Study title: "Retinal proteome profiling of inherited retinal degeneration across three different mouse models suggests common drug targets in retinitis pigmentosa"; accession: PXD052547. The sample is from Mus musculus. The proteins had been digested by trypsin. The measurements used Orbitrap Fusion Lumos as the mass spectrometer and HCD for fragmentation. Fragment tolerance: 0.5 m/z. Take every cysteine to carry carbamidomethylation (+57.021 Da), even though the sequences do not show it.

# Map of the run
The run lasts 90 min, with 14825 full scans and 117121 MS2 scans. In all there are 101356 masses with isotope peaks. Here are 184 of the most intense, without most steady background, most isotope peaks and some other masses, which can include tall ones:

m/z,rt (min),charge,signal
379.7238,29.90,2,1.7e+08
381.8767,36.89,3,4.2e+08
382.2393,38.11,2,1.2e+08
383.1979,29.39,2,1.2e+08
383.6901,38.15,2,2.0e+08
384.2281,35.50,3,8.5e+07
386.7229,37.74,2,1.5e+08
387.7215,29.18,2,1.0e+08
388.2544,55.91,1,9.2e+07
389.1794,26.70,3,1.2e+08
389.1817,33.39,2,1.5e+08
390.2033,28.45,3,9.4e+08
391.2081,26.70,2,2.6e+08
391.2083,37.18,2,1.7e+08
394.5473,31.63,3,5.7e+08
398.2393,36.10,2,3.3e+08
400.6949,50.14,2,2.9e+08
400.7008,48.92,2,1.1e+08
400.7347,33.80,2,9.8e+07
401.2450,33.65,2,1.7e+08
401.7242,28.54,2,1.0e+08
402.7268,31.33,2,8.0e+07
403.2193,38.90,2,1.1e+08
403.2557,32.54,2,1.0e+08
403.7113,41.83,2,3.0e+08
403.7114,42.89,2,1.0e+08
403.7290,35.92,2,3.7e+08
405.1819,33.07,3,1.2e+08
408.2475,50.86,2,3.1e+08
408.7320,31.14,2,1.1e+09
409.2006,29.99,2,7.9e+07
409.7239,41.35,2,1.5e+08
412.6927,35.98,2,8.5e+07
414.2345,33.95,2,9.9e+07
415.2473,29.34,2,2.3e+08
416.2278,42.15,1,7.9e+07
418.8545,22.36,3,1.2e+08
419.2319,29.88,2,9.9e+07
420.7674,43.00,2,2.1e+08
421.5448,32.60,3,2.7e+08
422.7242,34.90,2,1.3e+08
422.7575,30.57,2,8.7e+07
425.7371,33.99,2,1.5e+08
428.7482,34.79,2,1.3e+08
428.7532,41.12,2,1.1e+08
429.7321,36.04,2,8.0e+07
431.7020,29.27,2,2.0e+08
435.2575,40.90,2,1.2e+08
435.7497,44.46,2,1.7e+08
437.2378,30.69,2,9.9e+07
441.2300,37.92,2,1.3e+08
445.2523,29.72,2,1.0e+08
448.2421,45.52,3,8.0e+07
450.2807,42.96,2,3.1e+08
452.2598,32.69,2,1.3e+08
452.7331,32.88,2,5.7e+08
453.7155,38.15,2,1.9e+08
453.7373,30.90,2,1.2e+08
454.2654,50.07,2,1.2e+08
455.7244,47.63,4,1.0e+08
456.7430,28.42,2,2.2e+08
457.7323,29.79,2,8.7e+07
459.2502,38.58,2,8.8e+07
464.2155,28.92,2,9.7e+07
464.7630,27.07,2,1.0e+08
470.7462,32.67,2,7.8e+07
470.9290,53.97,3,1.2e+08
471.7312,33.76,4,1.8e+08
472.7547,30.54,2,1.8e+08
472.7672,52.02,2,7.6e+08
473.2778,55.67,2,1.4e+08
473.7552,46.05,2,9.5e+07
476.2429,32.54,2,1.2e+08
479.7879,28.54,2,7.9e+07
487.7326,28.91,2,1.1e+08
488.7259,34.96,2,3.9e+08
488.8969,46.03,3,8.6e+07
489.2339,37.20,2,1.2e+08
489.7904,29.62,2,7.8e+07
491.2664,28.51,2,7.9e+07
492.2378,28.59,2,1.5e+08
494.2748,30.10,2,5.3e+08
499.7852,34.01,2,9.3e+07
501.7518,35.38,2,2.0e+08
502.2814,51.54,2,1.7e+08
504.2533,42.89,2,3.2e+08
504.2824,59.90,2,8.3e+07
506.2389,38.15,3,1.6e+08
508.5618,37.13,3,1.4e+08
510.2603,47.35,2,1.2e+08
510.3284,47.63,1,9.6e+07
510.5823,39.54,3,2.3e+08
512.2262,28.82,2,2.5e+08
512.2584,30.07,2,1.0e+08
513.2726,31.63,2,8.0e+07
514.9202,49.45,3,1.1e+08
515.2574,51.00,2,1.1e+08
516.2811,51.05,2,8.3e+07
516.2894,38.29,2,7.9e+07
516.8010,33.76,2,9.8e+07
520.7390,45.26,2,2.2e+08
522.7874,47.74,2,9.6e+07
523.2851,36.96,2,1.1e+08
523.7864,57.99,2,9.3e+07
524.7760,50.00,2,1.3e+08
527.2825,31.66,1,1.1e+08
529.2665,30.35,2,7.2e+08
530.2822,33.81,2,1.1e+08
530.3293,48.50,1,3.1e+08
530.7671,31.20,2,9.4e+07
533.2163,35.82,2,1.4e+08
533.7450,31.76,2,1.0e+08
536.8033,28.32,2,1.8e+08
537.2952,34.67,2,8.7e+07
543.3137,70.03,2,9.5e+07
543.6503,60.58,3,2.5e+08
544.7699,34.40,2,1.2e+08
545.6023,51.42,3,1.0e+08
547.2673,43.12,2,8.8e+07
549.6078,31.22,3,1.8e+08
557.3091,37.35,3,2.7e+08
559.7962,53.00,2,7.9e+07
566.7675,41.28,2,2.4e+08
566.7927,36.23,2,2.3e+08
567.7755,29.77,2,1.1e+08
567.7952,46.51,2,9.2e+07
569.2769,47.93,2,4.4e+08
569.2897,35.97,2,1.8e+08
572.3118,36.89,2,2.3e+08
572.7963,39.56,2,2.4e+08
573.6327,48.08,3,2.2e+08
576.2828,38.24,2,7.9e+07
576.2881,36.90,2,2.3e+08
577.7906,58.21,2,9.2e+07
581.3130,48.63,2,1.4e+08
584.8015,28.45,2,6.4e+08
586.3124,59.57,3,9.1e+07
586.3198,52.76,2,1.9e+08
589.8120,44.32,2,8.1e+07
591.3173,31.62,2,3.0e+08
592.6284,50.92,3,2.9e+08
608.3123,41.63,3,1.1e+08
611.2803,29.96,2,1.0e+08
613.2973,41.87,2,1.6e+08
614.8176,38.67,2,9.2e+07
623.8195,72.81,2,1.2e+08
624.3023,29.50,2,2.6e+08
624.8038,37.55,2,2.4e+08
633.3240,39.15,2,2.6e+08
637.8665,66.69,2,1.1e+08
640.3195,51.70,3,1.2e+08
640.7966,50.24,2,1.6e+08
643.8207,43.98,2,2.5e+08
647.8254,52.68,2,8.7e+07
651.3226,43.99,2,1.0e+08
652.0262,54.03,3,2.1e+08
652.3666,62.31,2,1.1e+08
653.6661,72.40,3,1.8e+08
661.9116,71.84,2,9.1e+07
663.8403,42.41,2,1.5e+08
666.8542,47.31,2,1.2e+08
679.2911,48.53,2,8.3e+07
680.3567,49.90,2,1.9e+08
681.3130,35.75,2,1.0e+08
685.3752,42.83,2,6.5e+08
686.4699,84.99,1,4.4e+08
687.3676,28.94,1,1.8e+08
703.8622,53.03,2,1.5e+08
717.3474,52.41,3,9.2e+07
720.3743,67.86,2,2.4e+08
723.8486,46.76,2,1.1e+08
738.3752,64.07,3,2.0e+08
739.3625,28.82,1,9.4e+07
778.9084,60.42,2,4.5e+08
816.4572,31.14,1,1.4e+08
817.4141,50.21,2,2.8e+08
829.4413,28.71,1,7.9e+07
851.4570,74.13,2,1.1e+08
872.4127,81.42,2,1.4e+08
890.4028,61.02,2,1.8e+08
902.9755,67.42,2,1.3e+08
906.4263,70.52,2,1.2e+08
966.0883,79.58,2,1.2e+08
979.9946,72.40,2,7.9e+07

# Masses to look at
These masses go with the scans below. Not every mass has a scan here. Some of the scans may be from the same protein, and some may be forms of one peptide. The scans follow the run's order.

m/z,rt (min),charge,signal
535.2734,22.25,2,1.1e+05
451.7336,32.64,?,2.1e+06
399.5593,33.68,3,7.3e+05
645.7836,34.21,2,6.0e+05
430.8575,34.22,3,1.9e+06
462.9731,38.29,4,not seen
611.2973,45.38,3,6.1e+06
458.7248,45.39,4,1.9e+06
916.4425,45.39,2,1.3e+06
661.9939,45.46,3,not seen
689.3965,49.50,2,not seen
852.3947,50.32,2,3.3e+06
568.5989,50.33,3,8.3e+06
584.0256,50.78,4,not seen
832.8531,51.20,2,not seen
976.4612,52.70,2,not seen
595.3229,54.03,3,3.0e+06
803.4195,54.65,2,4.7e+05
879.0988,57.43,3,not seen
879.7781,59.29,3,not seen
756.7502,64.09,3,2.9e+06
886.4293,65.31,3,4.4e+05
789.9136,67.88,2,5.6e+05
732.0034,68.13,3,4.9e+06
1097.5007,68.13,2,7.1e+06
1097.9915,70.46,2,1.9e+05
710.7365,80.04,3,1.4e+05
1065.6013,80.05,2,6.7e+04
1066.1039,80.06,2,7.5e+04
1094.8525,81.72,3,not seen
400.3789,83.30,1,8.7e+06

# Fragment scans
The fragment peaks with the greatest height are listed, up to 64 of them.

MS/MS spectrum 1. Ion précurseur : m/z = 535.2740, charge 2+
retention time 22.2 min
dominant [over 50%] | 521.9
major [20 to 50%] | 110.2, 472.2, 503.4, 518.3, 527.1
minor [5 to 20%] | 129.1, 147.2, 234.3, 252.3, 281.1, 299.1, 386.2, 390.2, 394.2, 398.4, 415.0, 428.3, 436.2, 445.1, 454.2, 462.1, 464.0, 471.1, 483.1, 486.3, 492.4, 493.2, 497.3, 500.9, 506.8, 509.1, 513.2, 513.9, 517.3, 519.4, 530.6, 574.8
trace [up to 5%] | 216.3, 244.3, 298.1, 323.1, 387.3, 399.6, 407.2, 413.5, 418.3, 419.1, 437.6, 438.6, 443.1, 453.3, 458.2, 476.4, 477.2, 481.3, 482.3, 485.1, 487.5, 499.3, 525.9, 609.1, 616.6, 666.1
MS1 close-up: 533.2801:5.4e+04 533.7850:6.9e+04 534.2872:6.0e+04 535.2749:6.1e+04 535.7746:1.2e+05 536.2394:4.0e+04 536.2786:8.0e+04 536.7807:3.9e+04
Fragment assignments: 147.2 = y1 +K, 234.3 = y2 +S, 252.3 = b2 +HN, 323.1 = b3 +A, 394.2 = b4 +A, 481.3 = b5 +S, 129.1 = y1-18, 216.3 = y2-18
Peptide call: HNAASQNISK
Chance of being right: 99%
Other contenders: none
From: RNA-binding protein 33 (Rbm33, Q9CXK9)

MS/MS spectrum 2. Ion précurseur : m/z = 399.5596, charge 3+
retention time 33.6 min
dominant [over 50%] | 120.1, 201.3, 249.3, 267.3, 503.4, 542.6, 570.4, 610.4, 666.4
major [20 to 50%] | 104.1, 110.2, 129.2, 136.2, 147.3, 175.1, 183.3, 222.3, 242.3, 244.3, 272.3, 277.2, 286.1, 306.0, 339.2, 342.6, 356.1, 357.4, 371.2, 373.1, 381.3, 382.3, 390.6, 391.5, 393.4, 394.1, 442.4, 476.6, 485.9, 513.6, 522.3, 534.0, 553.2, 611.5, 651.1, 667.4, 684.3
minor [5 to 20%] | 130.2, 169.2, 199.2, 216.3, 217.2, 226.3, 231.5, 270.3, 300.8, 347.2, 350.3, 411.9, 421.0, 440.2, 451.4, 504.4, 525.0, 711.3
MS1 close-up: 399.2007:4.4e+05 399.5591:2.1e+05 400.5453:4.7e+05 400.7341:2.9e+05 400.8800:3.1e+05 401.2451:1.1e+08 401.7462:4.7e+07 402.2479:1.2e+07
Fragment assignments: 175.1 = y1 +R, 272.3 = y2 +P, 513.6 = y4 +LK, 610.4 = y5 +P, 306.0 = y5^2+, 711.3 = y6 +T, 356.1 = y6^2+, 421.0 = y7^2+ +E, 542.6 = y9^2+ +NE, 357.4 = b3 +INE, 684.3 = b6 +ETP, 382.3 = y3-18, 339.2 = b3-18, 611.5 = y5 iso1
Peptide call: INEETPLKPR
Chance of being right: 98%
Other contenders: none
From: Neutral alpha-glucosidase C (Ganc, Q8BVW0)

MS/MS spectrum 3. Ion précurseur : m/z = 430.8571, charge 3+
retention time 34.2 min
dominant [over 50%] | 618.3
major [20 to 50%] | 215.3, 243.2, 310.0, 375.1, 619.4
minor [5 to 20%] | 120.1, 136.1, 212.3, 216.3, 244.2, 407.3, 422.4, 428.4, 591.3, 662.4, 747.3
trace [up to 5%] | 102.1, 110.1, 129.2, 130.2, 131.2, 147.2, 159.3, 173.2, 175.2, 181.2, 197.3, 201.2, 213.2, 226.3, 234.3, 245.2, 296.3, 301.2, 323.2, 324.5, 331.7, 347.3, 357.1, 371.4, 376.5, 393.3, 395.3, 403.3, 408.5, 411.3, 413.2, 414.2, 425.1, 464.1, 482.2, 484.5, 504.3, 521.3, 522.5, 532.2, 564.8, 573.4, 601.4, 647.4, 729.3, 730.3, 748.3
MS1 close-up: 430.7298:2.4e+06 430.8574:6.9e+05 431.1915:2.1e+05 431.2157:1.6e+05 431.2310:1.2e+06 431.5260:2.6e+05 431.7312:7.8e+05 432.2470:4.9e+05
Fragment assignments: 147.2 = y1 +K, 234.3 = y2 +S, 371.4 = y3 +H, 428.4 = y4 +G, 591.3 = y5 +Y, 662.4 = y6 +A, 331.7 = y6^2+, 484.5 = y9^2+ +SAF, 482.2 = b4, 110.1 = Imm-H, 120.1 = Imm-F, 136.1 = Imm-Y
Peptide call: YCSAFAYGHSK
Chance of being right: 90%
Other contenders: none
From: Retinol dehydrogenase 12 (Rdh12, Q8BYK4)

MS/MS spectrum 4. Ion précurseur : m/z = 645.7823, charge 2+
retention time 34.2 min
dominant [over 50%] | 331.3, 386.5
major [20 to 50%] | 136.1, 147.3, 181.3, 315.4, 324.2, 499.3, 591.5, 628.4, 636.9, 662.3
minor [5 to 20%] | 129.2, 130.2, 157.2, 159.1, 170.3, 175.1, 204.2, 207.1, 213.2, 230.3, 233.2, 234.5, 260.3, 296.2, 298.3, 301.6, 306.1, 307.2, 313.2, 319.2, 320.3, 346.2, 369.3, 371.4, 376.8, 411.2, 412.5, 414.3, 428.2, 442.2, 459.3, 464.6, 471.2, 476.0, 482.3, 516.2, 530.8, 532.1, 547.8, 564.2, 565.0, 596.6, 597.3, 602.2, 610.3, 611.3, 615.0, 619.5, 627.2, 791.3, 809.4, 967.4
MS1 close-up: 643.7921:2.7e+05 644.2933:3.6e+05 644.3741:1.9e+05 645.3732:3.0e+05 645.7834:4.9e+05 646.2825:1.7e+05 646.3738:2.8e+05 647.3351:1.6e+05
Same neutral mass as scan 3, in a different charge state and at about the same time. The peaks in common include scan 3's b4, y1, y3, y5 and y6.
Fragment assignments: 147.3 = y1 +K, 371.4 = y3 +HS, 591.5 = y5 +YG, 662.3 = y6 +A, 809.4 = y7 +F, 324.2 = b2 +YC, 411.2 = b3 +S, 482.3 = b4 +A, 129.2 = y1-18, 306.1 = b2-18, 296.2 = a2, 636.9 = precursor-18^2+
Peptide call: YCSAFAYGHSK
Chance of being right: 99%
Other contenders: none
From: Retinol dehydrogenase 12 (Rdh12, Q8BYK4)

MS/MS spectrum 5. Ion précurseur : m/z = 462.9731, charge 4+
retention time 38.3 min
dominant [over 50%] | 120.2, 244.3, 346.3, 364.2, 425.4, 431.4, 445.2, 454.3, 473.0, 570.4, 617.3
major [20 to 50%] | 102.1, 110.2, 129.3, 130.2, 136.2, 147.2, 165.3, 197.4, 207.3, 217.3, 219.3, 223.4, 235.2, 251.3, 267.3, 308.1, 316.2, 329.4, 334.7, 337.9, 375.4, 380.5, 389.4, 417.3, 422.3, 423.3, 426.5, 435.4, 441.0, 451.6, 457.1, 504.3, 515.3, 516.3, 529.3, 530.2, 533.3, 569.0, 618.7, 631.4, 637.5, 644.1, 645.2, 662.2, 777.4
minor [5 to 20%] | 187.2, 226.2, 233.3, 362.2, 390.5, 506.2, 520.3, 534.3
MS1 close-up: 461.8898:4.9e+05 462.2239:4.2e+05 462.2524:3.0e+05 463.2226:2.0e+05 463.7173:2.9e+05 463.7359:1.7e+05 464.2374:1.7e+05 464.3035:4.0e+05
Fragment assignments: 147.2 = y1 +K, 244.3 = y2 +P, 375.4 = y3 +M, 533.3 = y5 +GT, 267.3 = y5^2+, 329.4 = b5^2+, 422.3 = b7^2+ +AD, 473.0 = b8^2+ +T, 529.3 = b9^2+ +I, 226.2 = y2-18, 515.3 = y5-18, 645.2 = y6-17, 520.3 = b9-18^2+, 662.2 = y6 or y12^2+, 110.2 = Imm-H
Peptide call: KLM[+15.9949]HMADTIEEGTMPK via the M+1 peak
Chance of being right: 50%
Other contenders: KLMHM[+15.9949]ADTIEEGTMPK via the M+1 peak [50%]
The peaks do not settle the modification site.
From: Guanine nucleotide-binding protein G(t) subunit alpha-1 (Gnat1, P20612)

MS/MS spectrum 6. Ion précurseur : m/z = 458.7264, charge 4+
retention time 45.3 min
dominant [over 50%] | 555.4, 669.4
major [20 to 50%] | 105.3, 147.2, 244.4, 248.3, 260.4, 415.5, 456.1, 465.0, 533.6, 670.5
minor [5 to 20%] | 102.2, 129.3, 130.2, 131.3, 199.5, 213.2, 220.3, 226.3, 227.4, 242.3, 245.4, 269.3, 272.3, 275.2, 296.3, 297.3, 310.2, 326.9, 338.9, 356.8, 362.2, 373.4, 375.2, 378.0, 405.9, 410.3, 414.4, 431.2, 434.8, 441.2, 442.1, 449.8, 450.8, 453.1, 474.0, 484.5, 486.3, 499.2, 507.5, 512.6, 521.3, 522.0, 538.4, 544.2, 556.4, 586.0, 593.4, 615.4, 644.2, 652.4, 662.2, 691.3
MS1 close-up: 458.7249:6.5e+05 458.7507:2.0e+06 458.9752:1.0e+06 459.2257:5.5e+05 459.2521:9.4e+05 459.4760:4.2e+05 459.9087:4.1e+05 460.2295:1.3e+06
Fragment assignments: 147.2 = y1 +K, 244.4 = y2 +P, 375.2 = y3 +M, 533.6 = y5 +GT, 242.3 = b2 +KL, 373.4 = b3 +M, 356.8 = b6^2+ +HMA, 414.4 = b7^2+ +D, 465.0 = b8^2+ +T, 521.3 = b9^2+ +I, 586.0 = b10^2+ +E, 129.3 = y1-18, 226.3 = y2-18, 662.2 = y12^2+ or y6
Peptide call: KLMHMADTIEEGTMPK
Chance of being right: 99%
Other contenders: none
From: Guanine nucleotide-binding protein G(t) subunit alpha-1 (Gnat1, P20612)

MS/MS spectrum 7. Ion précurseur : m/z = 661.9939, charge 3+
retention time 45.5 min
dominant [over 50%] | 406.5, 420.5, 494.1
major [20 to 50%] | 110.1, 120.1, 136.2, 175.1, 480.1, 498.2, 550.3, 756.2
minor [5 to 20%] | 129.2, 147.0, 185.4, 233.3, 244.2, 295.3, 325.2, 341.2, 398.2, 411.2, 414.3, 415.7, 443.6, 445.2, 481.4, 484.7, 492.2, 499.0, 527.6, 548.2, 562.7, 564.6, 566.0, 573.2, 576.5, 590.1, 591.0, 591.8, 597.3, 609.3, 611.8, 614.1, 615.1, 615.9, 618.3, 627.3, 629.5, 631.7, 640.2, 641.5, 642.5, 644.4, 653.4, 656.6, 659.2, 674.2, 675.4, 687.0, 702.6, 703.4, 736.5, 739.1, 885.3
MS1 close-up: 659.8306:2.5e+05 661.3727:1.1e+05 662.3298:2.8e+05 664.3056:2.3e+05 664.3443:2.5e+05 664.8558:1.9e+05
Fragment assignments: 175.1 = y1 +R, 411.2 = y3 +HV, 498.2 = y4 +S, 627.3 = y5 +E, 756.2 = y6 +E, 885.3 = y7 +E, 573.2 = y9^2+ +FI, 492.2 = b4, 295.3 = b5^2+ +P, 420.5 = b7^2+ +IH, 494.1 = b8^2+ +F, 550.3 = b9^2+ +I, 615.1 = b10^2+ +E, 609.3 = y5-18, 110.1 = Imm-H, 120.1 = Imm-F, 499.0 = y4 iso1
Peptide call: YGDRPIHFIEEESHVR
Chance of being right: 99%
Other contenders: none
From: Interphotoreceptor matrix proteoglycan 2 (Impg2, Q80XH2)

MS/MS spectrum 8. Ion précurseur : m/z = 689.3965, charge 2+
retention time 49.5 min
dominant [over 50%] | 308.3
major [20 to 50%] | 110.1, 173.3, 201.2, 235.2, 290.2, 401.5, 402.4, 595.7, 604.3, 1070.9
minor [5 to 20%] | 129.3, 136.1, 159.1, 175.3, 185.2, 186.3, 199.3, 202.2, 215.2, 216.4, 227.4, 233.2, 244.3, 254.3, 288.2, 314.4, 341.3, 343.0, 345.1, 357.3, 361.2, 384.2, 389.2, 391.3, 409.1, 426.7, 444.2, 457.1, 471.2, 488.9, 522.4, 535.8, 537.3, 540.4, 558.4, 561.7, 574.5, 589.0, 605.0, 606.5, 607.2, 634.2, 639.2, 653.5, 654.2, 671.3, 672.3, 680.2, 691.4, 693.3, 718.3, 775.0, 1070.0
Fragment assignments: 175.3 = y1 +R, 389.2 = y3 +IT, 1070.9 = y10, 604.3 = y11^2+ +H, 654.2 = y12^2+ +V, 308.3 = b3 +AVH, 290.2 = b3-18, 110.1 = Imm-H
Peptide call: AVHPGVVLSEITR
Chance of being right: 99%
Other contenders: none
From: Retinol dehydrogenase 12 (Rdh12, Q8BYK4)

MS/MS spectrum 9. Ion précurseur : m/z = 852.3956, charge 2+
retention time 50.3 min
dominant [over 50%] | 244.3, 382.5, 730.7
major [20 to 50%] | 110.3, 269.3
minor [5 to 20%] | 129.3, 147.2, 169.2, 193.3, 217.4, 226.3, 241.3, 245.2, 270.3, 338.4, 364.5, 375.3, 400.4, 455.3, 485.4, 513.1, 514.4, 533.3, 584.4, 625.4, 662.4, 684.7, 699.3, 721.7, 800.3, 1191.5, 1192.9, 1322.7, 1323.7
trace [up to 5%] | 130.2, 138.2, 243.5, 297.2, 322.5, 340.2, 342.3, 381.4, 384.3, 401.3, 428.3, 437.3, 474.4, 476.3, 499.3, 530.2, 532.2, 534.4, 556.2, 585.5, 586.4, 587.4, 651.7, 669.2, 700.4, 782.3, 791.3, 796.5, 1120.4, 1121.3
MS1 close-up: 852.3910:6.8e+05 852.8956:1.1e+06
Relative to scan 6, the neutral mass is about 128.10 Da lighter. Recurring here: scan 6's y1, y2, y3 and y5. Moved by the same mass: that scan's b3 to 245.2 (b2 here).
Fragment assignments: 147.2 = y1 +K, 244.3 = y2 +P, 375.3 = y3 +M, 476.3 = y4 +T, 533.3 = y5 +G, 662.4 = y6 +E, 1191.5 = y11, 1322.7 = y12 +M, 730.7 = y13^2+ +H, 245.2 = b2 +LM, 382.5 = b3 +H, 584.4 = b5 +MA, 699.3 = b6 +D, 129.3 = y1-18, 226.3 = y2-18, 782.3 = b7-18, 217.4 = a2, 485.4 = a4, 110.3 = Imm-H, 534.4 = y5 iso1, 585.5 = b5 iso1, 700.4 = b6 iso1, 1323.7 = y12 iso1
Peptide call: LMHMADTIEEGTMPK
Chance of being right: 99%
Other contenders: none
From: Guanine nucleotide-binding protein G(t) subunit alpha-1 (Gnat1, P20612)

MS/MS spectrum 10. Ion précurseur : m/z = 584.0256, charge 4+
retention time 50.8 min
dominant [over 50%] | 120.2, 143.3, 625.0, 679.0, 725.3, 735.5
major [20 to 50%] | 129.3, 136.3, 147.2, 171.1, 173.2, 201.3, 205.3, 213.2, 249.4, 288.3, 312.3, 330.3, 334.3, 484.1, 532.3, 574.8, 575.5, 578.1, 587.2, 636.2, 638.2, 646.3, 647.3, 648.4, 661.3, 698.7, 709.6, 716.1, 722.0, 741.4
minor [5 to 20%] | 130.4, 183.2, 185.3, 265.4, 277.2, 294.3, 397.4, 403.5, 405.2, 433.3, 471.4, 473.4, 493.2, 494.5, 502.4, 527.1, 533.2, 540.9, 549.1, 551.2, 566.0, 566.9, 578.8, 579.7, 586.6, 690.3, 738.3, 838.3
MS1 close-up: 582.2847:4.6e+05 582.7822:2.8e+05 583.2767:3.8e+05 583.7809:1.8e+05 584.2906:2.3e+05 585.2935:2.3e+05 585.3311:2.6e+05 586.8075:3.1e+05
Fragment assignments: 147.2 = y1 +K, 494.5 = y4 +LYA, 638.2 = y6 +GS, 574.8 = y11^2+, 433.3 = b4, 136.3 = Imm-Y
Peptide call: EDGMEEVVGHTQGPLDGSLYAK via the M+1 peak
Chance of being right: 45%
Other contenders: none
From: Tensin-1 (Tns1, E9Q0S6), if the peptide is right

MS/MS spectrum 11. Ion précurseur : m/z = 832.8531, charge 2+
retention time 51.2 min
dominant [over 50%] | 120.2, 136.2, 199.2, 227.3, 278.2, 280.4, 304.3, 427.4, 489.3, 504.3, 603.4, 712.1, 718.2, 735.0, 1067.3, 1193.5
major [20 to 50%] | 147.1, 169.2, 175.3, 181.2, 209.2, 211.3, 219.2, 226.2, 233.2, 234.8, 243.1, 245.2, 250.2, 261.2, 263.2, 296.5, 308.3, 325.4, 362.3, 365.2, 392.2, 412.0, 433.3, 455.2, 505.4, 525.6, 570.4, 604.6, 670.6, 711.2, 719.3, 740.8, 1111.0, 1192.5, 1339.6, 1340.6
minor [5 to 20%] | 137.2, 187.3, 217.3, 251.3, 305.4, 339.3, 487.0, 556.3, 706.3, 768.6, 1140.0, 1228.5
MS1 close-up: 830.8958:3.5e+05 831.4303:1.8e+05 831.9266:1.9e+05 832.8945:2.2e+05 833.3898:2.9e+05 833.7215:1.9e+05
Fragment assignments: 175.3 = y1 +R, 304.3 = y2 +E, 433.3 = y3 +E, 504.3 = y4 +A, 603.4 = y5 +V, 718.2 = y6 +D, 1192.5 = y10, 1339.6 = y11 +F, 670.6 = y11^2+, 768.6 = y13^2+ +PV, 227.3 = b2 +EP, 209.2 = b2-18, 308.3 = b3-18, 455.2 = b4-18, 570.4 = b5-18, 199.2 = a2, 120.2 = Imm-F, 505.4 = y4 iso1, 604.6 = y5 iso1, 719.3 = y6 iso1, 1340.6 = y11 iso1
Peptide call: EPVFDEDDDVAEER
Chance of being right: 99%
Other contenders: none
From: Retinal-specific phospholipid-transporting ATPase ABCA4 (Abca4, O35600)

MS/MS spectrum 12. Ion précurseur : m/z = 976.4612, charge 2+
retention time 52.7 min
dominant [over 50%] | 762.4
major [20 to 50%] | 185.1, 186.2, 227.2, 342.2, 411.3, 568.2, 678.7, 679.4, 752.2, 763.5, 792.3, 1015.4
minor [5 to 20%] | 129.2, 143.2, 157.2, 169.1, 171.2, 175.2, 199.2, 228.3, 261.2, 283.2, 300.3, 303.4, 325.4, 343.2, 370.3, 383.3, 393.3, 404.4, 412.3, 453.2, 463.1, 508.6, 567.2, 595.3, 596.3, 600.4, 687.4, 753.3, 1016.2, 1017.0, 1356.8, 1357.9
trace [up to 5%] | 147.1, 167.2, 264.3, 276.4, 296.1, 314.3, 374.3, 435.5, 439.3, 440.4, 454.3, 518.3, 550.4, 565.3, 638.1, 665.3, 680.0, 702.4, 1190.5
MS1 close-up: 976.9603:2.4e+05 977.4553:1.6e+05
Fragment assignments: 175.2 = y1 +R, 303.4 = y3 +GA, 404.4 = y4 +T, 518.3 = y5 +N, 762.4 = y7 +PF, 1015.4 = y10 +PGV, 508.6 = y10^2+, 1356.8 = y13 +PED, 678.7 = y13^2+, 792.3 = y15^2+ +PE, 186.2 = b2 +GQ, 283.2 = b3 +P, 370.3 = b4 +S, 596.3 = b6 +PE, 1190.5 = b12, 157.2 = y1-18, 169.1 = b2-17, 342.2 = a4, 439.3 = a5, 568.2 = a6, 763.5 = y7 iso1, 1016.2 = y10 iso1, 1357.9 = y13 iso1
Peptide call: GQPSPEPEDPGVPFNTGAR
Chance of being right: 99%
Other contenders: none
From: Retinal-specific phospholipid-transporting ATPase ABCA4 (Abca4, O35600)

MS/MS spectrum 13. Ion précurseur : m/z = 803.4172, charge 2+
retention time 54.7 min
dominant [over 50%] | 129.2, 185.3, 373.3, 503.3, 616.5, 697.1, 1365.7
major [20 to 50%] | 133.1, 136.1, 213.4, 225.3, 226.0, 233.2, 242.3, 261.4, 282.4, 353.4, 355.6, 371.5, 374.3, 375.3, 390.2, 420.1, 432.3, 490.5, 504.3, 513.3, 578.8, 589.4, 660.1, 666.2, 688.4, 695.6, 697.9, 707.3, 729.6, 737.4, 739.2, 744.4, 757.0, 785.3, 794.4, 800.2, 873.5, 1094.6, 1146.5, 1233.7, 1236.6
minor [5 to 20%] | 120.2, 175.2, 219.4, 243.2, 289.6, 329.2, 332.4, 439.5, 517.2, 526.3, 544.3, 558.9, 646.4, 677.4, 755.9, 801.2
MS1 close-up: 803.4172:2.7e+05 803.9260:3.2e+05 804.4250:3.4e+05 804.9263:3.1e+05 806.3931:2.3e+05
Fragment assignments: 175.2 = y1 +R, 390.2 = y3 +TN, 503.3 = y4 +L, 616.5 = y5 +I, 729.6 = y6 +L, 873.5 = y8 +GS, 1146.5 = y11 +GDT, 1233.7 = y12 +S, 213.4 = b2 +LV, 373.3 = b3 +C, 517.2 = b5 +SG, 185.3 = a2, 432.3 = a4, 794.4 = precursor-18^2+, 504.3 = y4 iso1
Peptide call: LVCSGDTGSLILTNR
Chance of being right: 99%
Other contenders: none
From: Neutral alpha-glucosidase C (Ganc, Q8BVW0)

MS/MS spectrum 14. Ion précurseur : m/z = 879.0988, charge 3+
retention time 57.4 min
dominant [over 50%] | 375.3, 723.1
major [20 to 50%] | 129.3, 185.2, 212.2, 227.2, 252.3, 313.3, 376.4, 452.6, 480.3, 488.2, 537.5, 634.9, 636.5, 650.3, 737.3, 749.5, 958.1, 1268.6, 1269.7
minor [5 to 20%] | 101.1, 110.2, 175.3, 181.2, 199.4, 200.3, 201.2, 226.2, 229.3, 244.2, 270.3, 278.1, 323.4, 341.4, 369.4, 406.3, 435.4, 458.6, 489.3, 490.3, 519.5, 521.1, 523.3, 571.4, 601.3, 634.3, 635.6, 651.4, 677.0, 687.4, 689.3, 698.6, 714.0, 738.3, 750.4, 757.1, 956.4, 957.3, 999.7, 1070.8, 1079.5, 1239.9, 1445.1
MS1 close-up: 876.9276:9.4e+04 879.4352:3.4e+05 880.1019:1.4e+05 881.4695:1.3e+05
Fragment assignments: 175.3 = y1 +R, 523.3 = y4 +SNF, 636.5 = y5 +I, 737.3 = y6 +T, 369.4 = y6^2+, 999.7 = y8 +VY, 1070.8 = y9 +A, 634.9 = y11^2+ +PT, 229.3 = b2 +VE, 480.3 = b4 +NH, 650.3 = b6 +GL, 749.5 = b7 +V, 375.3 = b7^2+, 1268.6 = y11 or y22^2+, 110.2 = Imm-H, 651.4 = b6 iso1, 738.3 = y6 iso1, 750.4 = b7 iso1
Peptide call: VENHGLVEMDDKPTAVYTISNFR
Chance of being right: 99%
Other contenders: none
From: Interphotoreceptor matrix proteoglycan 2 (Impg2, Q80XH2)

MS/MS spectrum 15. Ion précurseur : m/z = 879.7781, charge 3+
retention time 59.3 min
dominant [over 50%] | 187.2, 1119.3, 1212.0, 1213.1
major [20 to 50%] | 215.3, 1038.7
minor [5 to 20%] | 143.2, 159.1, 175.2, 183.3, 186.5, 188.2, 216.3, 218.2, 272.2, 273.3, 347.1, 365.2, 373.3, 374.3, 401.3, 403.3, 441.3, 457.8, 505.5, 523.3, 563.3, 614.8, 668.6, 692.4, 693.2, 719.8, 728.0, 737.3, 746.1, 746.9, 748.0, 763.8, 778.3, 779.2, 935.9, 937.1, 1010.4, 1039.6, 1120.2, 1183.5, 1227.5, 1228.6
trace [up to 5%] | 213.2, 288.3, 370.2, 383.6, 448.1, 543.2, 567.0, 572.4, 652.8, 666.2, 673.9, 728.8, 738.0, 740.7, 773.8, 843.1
Fragment assignments: 175.2 = y1 +R, 563.3 = y5, 779.2 = y15^2+, 843.1 = y16^2+ +Q, 937.1 = y18^2+ +TS, 1119.3 = y21^2+ +CGF, 1212.0 = y23^2+ +GE, 215.3 = b2 +TL, 272.2 = b3 +G, 401.3 = b4 +E, 543.2 = b5-18, 187.2 = a2, 693.2 = y13^2+ or y20^3+
Peptide call: TLGECGFTSQTARPQ[+0.9840]APATVGLAFR
Chance of being right: 55%
Other contenders: TLGECGFTSQ[+0.9840]TARPQAPATVGLAFR [35%]
The peaks do not settle the modification site.
From: Elongin-B (Elob, P62869)

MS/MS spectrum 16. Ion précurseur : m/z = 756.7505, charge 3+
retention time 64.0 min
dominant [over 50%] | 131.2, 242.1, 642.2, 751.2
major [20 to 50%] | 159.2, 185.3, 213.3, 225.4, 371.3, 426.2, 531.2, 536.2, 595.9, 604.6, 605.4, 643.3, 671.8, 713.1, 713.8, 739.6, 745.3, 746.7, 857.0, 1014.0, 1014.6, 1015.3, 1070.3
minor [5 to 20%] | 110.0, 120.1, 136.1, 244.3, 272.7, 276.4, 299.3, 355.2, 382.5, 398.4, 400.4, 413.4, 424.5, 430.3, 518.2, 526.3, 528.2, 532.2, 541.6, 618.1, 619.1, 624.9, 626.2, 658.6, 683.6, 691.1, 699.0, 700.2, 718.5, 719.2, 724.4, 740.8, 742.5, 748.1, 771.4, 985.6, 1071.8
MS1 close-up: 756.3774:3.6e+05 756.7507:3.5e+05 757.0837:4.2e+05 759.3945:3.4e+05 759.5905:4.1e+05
Fragment assignments: 276.4 = y2 +TR, 518.2 = y4 +EI, 718.5 = y6 +LS, 1070.3 = y10, 604.6 = y11^2+ +H, 771.4 = y14^2+ +YAV, 857.0 = y16^2+ +TA, 985.6 = y19^2+ +TGV, 1014.0 = y20^2+ +G, 719.2 = y21^3+ +Q, 242.1 = b2 +LQ, 299.3 = b3 +G, 531.2 = b11^2+, 371.3 = y3-18, 110.0 = Imm-H, 136.1 = Imm-Y
Peptide call: LQGTGVTAYAVHPGVVLSEITR
Chance of being right: 99%
Other contenders: none
From: Retinol dehydrogenase 12 (Rdh12, Q8BYK4)

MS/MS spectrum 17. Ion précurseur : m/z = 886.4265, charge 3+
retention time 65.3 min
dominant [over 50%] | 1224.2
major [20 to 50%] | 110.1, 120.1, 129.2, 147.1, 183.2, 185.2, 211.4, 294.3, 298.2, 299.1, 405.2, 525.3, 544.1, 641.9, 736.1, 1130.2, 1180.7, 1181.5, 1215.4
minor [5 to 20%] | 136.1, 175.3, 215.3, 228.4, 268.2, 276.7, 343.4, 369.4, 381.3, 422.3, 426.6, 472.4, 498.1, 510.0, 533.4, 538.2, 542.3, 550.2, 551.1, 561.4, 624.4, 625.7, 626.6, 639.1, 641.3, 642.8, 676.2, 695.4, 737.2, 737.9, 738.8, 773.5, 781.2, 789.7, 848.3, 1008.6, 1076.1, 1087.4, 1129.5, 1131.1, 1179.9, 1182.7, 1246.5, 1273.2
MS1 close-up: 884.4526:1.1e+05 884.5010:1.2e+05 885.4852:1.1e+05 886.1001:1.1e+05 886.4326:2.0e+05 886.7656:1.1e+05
Fragment assignments: 147.1 = y1 +K, 294.3 = y2 +F, 422.3 = y3 +Q, 550.2 = y4 +Q, 736.1 = y6 +N[+0.9840]A, 1087.4 = y9 +HVD, 1008.6 = y16^2+, 1130.2 = y19^2+ +GEG, 1180.7 = y20^2+ +T, 1224.2 = y21^2+ +S, 298.2 = b3 +LPS, 405.2 = y3-17, 624.4 = b7-18, 183.2 = a2, 211.4 = b2 or y3^2+, 639.1 = y15^3+ or b12-18^2+, 110.1 = Imm-H, 120.1 = Imm-F, 136.1 = Imm-Y
Peptide call: LPSTGEGTQFYLFEHVDN[+0.9840]AQQFK
Chance of being right: 70%
Other contenders: LPSTGEGTQFYLFEHVDNAQ[+0.9840]QFK [20%]
The peaks do not settle the modification site.
From: Heme oxygenase 2 (Hmox2, O70252)

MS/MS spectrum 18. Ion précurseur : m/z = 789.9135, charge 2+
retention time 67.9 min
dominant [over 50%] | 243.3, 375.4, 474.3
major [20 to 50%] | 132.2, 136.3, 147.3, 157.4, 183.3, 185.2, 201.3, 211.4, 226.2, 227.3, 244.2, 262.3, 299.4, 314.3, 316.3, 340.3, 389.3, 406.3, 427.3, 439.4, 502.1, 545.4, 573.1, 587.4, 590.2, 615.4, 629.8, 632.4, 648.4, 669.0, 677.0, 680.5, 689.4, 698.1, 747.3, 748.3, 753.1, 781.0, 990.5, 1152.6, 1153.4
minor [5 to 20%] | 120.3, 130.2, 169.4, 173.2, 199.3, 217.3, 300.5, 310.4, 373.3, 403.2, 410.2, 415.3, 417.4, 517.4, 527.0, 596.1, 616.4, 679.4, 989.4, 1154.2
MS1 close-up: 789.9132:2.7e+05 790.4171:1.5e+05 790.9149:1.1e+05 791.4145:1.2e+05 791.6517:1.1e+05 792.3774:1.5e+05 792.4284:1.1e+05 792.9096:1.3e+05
Fragment assignments: 147.3 = y1 +K, 262.3 = y2 +D, 375.4 = y3 +L, 474.3 = y4 +V, 587.4 = y5 +L, 747.3 = y6 +C, 989.4 = y8 +LE, 1152.6 = y9 +Y, 698.1 = y11^2+ +NQ, 185.2 = b2 +LA, 299.4 = b3 +N, 427.3 = b4 +Q, 590.2 = b5 +Y, 130.2 = y1-17, 410.2 = b4-17, 157.4 = a2, 781.0 = precursor-18^2+, 136.3 = Imm-Y, 748.3 = y6 iso1, 1153.4 = y9 iso1
Peptide call: LANQYLECLVLDK
Chance of being right: 99%
Other contenders: none
From: Retinal-specific phospholipid-transporting ATPase ABCA4 (Abca4, O35600)

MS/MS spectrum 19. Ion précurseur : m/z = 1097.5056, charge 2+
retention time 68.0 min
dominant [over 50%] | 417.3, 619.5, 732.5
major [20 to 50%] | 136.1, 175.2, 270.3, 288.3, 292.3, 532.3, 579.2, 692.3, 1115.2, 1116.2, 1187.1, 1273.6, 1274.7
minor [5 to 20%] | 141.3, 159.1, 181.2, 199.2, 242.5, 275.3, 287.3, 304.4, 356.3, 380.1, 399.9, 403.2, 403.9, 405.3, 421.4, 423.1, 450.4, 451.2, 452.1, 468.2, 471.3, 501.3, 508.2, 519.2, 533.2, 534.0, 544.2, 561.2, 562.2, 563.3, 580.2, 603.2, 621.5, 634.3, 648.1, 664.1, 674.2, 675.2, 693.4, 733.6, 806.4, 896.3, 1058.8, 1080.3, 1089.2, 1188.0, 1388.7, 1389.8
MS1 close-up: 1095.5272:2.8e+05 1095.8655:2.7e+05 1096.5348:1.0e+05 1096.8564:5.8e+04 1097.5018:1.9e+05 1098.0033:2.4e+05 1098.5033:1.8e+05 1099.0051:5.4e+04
Fragment assignments: 175.2 = y1 +R, 304.4 = y2 +E, 417.3 = y3 +L, 532.3 = y4 +D, 619.5 = y5 +S, 732.5 = y6 +L, 1058.8 = y8 +YY, 1273.6 = y11 +SAG, 1388.7 = y12 +D, 159.1 = b2 +AS, 288.3 = b3 +E, 451.2 = b4 +Y, 579.2 = b5 +Q, 692.3 = b6 +L, 806.4 = b7 +N, 287.3 = y2-17, 141.3 = b2-18, 270.3 = b3-18, 561.2 = b5-18, 674.2 = b6-18, 675.2 = b6-17, 423.1 = a4, 136.1 = Imm-Y, 533.2 = y4 iso1, 580.2 = b5 iso1, 693.4 = b6 iso1, 733.6 = y6 iso1, 1389.8 = y12 iso1
Peptide call: ASEYQLNDSAGYYLSDLER
Chance of being right: 99%
Other contenders: none
From: Guanine nucleotide-binding protein G(t) subunit alpha-1 (Gnat1, P20612)

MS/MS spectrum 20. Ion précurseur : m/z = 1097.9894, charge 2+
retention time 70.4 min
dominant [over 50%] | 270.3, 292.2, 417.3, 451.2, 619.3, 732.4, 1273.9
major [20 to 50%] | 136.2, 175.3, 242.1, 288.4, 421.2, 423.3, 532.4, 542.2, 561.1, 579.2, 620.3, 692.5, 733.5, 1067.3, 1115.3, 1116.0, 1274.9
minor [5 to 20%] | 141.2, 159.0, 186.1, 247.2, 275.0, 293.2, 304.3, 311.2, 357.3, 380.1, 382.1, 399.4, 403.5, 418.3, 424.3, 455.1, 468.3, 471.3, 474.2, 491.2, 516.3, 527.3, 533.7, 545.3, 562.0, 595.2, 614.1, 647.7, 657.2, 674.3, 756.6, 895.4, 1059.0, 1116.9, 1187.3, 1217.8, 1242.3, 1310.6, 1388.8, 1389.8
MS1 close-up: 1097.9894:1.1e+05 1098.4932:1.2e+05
Relative to scan 19, the neutral mass is about 0.97 Da heavier. Shared peaks include that scan's y1, y2, y3, y4, y5, y6, y11 and y12.
Fragment assignments: 175.3 = y1 +R, 304.3 = y2 +E, 417.3 = y3 +L, 532.4 = y4 +D, 619.3 = y5 +S, 732.4 = y6 +L, 895.4 = y7 +Y, 1273.9 = y11, 1388.8 = y12 +D, 159.0 = b2 +AS, 288.4 = b3 +E, 451.2 = b4 +Y, 579.2 = b5 +Q, 692.5 = b6 +L, 399.4 = y3-18, 141.2 = b2-18, 270.3 = b3-18, 674.3 = b6-18, 423.3 = a4, 136.2 = Imm-Y, 418.3 = y3 iso1, 620.3 = y5 iso1, 733.5 = y6 iso1, 1274.9 = y11 iso1, 1389.8 = y12 iso1
Peptide call: ASEYQLN[+0.9840]DSAGYYLSDLER
Chance of being right: 90%
Other contenders: none
From: Guanine nucleotide-binding protein G(t) subunit alpha-1 (Gnat1, P20612)

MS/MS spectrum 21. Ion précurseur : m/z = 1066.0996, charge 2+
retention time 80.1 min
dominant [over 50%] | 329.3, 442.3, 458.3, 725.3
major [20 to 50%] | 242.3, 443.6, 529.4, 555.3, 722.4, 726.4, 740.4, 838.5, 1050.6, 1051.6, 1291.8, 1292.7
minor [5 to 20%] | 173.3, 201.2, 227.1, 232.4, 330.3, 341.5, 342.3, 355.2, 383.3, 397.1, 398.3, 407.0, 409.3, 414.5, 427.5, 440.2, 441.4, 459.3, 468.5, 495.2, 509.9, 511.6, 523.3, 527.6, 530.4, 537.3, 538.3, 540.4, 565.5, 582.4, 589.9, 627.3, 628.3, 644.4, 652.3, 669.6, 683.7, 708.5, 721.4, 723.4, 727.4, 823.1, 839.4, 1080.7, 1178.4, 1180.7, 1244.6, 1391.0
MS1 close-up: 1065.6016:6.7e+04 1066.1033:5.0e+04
Fragment assignments: 232.4 = y2 +GR, 458.3 = y4 +PE, 529.4 = y5 +A, 725.3 = y7 +PV, 838.5 = y8 +L, 1050.6 = y10 +PD, 589.9 = y11^2+ +Q, 1291.8 = y12 +L, 1391.0 = y13 +V, 201.2 = b2 +SL, 329.3 = b3 +Q, 442.3 = b4 +L, 555.3 = b5 +I, 669.6 = b6 +N, 740.4 = b7 +A, 1080.7 = b10 +VLQ, 440.2 = y4-18, 537.3 = b5-18, 652.3 = b6-17, 722.4 = b7-18, 173.3 = a2, 459.3 = y4 iso1, 530.4 = y5 iso1, 726.4 = y7 iso1, 1051.6 = y10 iso1
Peptide call: SLQLINAVLQPDLPVAPEGR via the M+1 peak
Chance of being right: 99%
Other contenders: none
From: a variant or close relative of Interphotoreceptor matrix proteoglycan 2 (Impg2, Q80XH2)

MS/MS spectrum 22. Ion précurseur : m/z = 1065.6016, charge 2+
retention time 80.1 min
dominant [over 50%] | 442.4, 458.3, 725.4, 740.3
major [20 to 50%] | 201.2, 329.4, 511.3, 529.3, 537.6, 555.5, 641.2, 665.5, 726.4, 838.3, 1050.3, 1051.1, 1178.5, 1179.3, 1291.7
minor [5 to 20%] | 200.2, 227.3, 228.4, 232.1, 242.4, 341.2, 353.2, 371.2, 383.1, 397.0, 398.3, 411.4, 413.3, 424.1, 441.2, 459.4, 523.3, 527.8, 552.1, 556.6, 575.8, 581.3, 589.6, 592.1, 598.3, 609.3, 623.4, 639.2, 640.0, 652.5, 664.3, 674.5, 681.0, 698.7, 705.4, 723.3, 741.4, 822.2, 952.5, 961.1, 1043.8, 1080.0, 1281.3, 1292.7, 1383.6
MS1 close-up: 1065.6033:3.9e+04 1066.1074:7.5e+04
Fragment assignments: 232.1 = y2 +GR, 458.3 = y4 +PE, 529.3 = y5 +A, 725.4 = y7 +PV, 838.3 = y8 +L, 1050.3 = y10 +PD, 1178.5 = y11 +Q, 1291.7 = y12 +L, 201.2 = b2 +SL, 329.4 = b3 +Q, 442.4 = b4 +L, 555.5 = b5 +I, 740.3 = b7 +NA, 952.5 = b9 +VL, 441.2 = y4-17, 511.3 = y5-18, 652.5 = b6-17, 723.3 = b7-17, 459.4 = y4 iso1, 556.6 = b5 iso1, 726.4 = y7 iso1, 741.4 = b7 iso1, 1179.3 = y11 iso1
Peptide call: SLQLINAVLQPDLPVAPEGR
Chance of being right: 99%
Other contenders: none
From: a variant or close relative of Interphotoreceptor matrix proteoglycan 2 (Impg2, Q80XH2)

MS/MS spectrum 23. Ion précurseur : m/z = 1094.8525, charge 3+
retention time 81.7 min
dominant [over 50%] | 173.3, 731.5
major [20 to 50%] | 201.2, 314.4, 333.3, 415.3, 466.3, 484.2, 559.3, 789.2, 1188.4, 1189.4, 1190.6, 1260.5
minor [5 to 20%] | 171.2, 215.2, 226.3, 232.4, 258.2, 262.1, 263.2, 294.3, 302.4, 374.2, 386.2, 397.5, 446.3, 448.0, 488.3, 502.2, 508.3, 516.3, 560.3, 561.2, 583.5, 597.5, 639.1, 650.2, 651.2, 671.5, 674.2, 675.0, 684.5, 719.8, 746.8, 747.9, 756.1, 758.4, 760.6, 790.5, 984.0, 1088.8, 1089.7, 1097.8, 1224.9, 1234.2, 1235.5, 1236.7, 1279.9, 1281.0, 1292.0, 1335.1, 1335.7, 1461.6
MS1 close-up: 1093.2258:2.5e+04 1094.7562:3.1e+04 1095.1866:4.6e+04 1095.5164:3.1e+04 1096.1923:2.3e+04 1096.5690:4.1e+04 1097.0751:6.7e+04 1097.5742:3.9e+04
Fragment assignments: 232.4 = y2 +GR, 333.3 = y3 +T, 446.3 = y4 +L, 559.3 = y5 +L, 1235.5 = y11, 1335.1 = y23^2+, 201.2 = b2 +SI, 314.4 = b3 +L, 415.3 = b4 +T, 502.2 = b5 +S, 215.2 = y2-17, 684.5 = b7-18, 173.3 = a2, 560.3 = y5 iso1, 1236.7 = y11 iso1
Peptide call: SILTSISDVHQNM[+15.9949]GYCPQFDAIDDLLTGR
Chance of being right: 99%
Other contenders: none
From: Retinal-specific phospholipid-transporting ATPase ABCA4 (Abca4, O35600)

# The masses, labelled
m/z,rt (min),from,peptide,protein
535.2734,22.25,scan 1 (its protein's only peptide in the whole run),HNAASQNISK,Rbm33 (rests on one peptide)
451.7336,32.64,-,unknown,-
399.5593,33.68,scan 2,INEETPLKPR,Ganc
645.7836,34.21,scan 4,YCSAFAYGHSK,Rdh12
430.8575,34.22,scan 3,YCSAFAYGHSK,Rdh12
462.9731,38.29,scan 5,KLM[+15.9949]HMADTIEEGTMPK via the M+1 peak (site uncertain),Gnat1
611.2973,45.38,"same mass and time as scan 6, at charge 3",KLMHMADTIEEGTMPK,Gnat1
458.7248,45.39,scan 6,KLMHMADTIEEGTMPK,Gnat1
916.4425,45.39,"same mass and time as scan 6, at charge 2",KLMHMADTIEEGTMPK,Gnat1
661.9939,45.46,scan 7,YGDRPIHFIEEESHVR,Impg2
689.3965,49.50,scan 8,AVHPGVVLSEITR,Rdh12
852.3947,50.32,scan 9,LMHMADTIEEGTMPK,Gnat1
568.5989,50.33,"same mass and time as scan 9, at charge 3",LMHMADTIEEGTMPK,Gnat1
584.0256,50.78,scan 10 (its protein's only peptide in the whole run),EDGMEEVVGHTQGPLDGSLYAK via the M+1 peak (only a guess),"Tns1, if the peptide is right (rests on one peptide)"
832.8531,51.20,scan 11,EPVFDEDDDVAEER,Abca4
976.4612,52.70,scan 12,GQPSPEPEDPGVPFNTGAR,Abca4
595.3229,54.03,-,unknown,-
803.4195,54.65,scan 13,LVCSGDTGSLILTNR,Ganc
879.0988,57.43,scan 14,VENHGLVEMDDKPTAVYTISNFR,Impg2
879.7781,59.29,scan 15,TLGECGFTSQTARPQ[+0.9840]APATVGLAFR (site uncertain),Elob
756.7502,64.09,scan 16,LQGTGVTAYAVHPGVVLSEITR,Rdh12
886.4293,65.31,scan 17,LPSTGEGTQFYLFEHVDN[+0.9840]AQQFK (site uncertain),Hmox2
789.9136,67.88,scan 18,LANQYLECLVLDK,Abca4
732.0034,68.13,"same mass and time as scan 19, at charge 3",ASEYQLNDSAGYYLSDLER,Gnat1
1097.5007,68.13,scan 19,ASEYQLNDSAGYYLSDLER,Gnat1
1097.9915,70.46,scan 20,ASEYQLN[+0.9840]DSAGYYLSDLER,Gnat1
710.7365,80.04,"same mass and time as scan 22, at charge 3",SLQLINAVLQPDLPVAPEGR,a variant or close relative of Impg2
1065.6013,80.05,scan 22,SLQLINAVLQPDLPVAPEGR,a variant or close relative of Impg2
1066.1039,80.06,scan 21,SLQLINAVLQPDLPVAPEGR via the M+1 peak,a variant or close relative of Impg2
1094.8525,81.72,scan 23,SILTSISDVHQNM[+15.9949]GYCPQFDAIDDLLTGR,Abca4
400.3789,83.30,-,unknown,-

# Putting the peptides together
- Scans 2 and 13: 2 peptides of Neutral alpha-glucosidase C (Ganc, Q8BVW0). These scans cover residues 86-110 of its 898 residues.
- Scans 3, 4, 8 and 16: 3 peptides of Retinol dehydrogenase 12 (Rdh12, Q8BYK4). These scans cover residues 194-204 and 218-239 of its 316 residues.
- Scans 5, 6, 9, 19 and 20: 3 peptides of Guanine nucleotide-binding protein G(t) subunit alpha-1 (Gnat1, P20612). These scans cover residues 102-117 and 139-157 of its 350 residues.
- Scans 7, 14, 21 and 22: 3 peptides of Interphotoreceptor matrix proteoglycan 2 (Impg2, Q80XH2) or of its close relatives.
- Scans 11, 12, 18 and 23: 4 peptides of Retinal-specific phospholipid-transporting ATPase ABCA4 (Abca4, O35600). These scans cover residues 512-524, 1330-1348, 1911-1924 and 2001-2029 of its 2310 residues.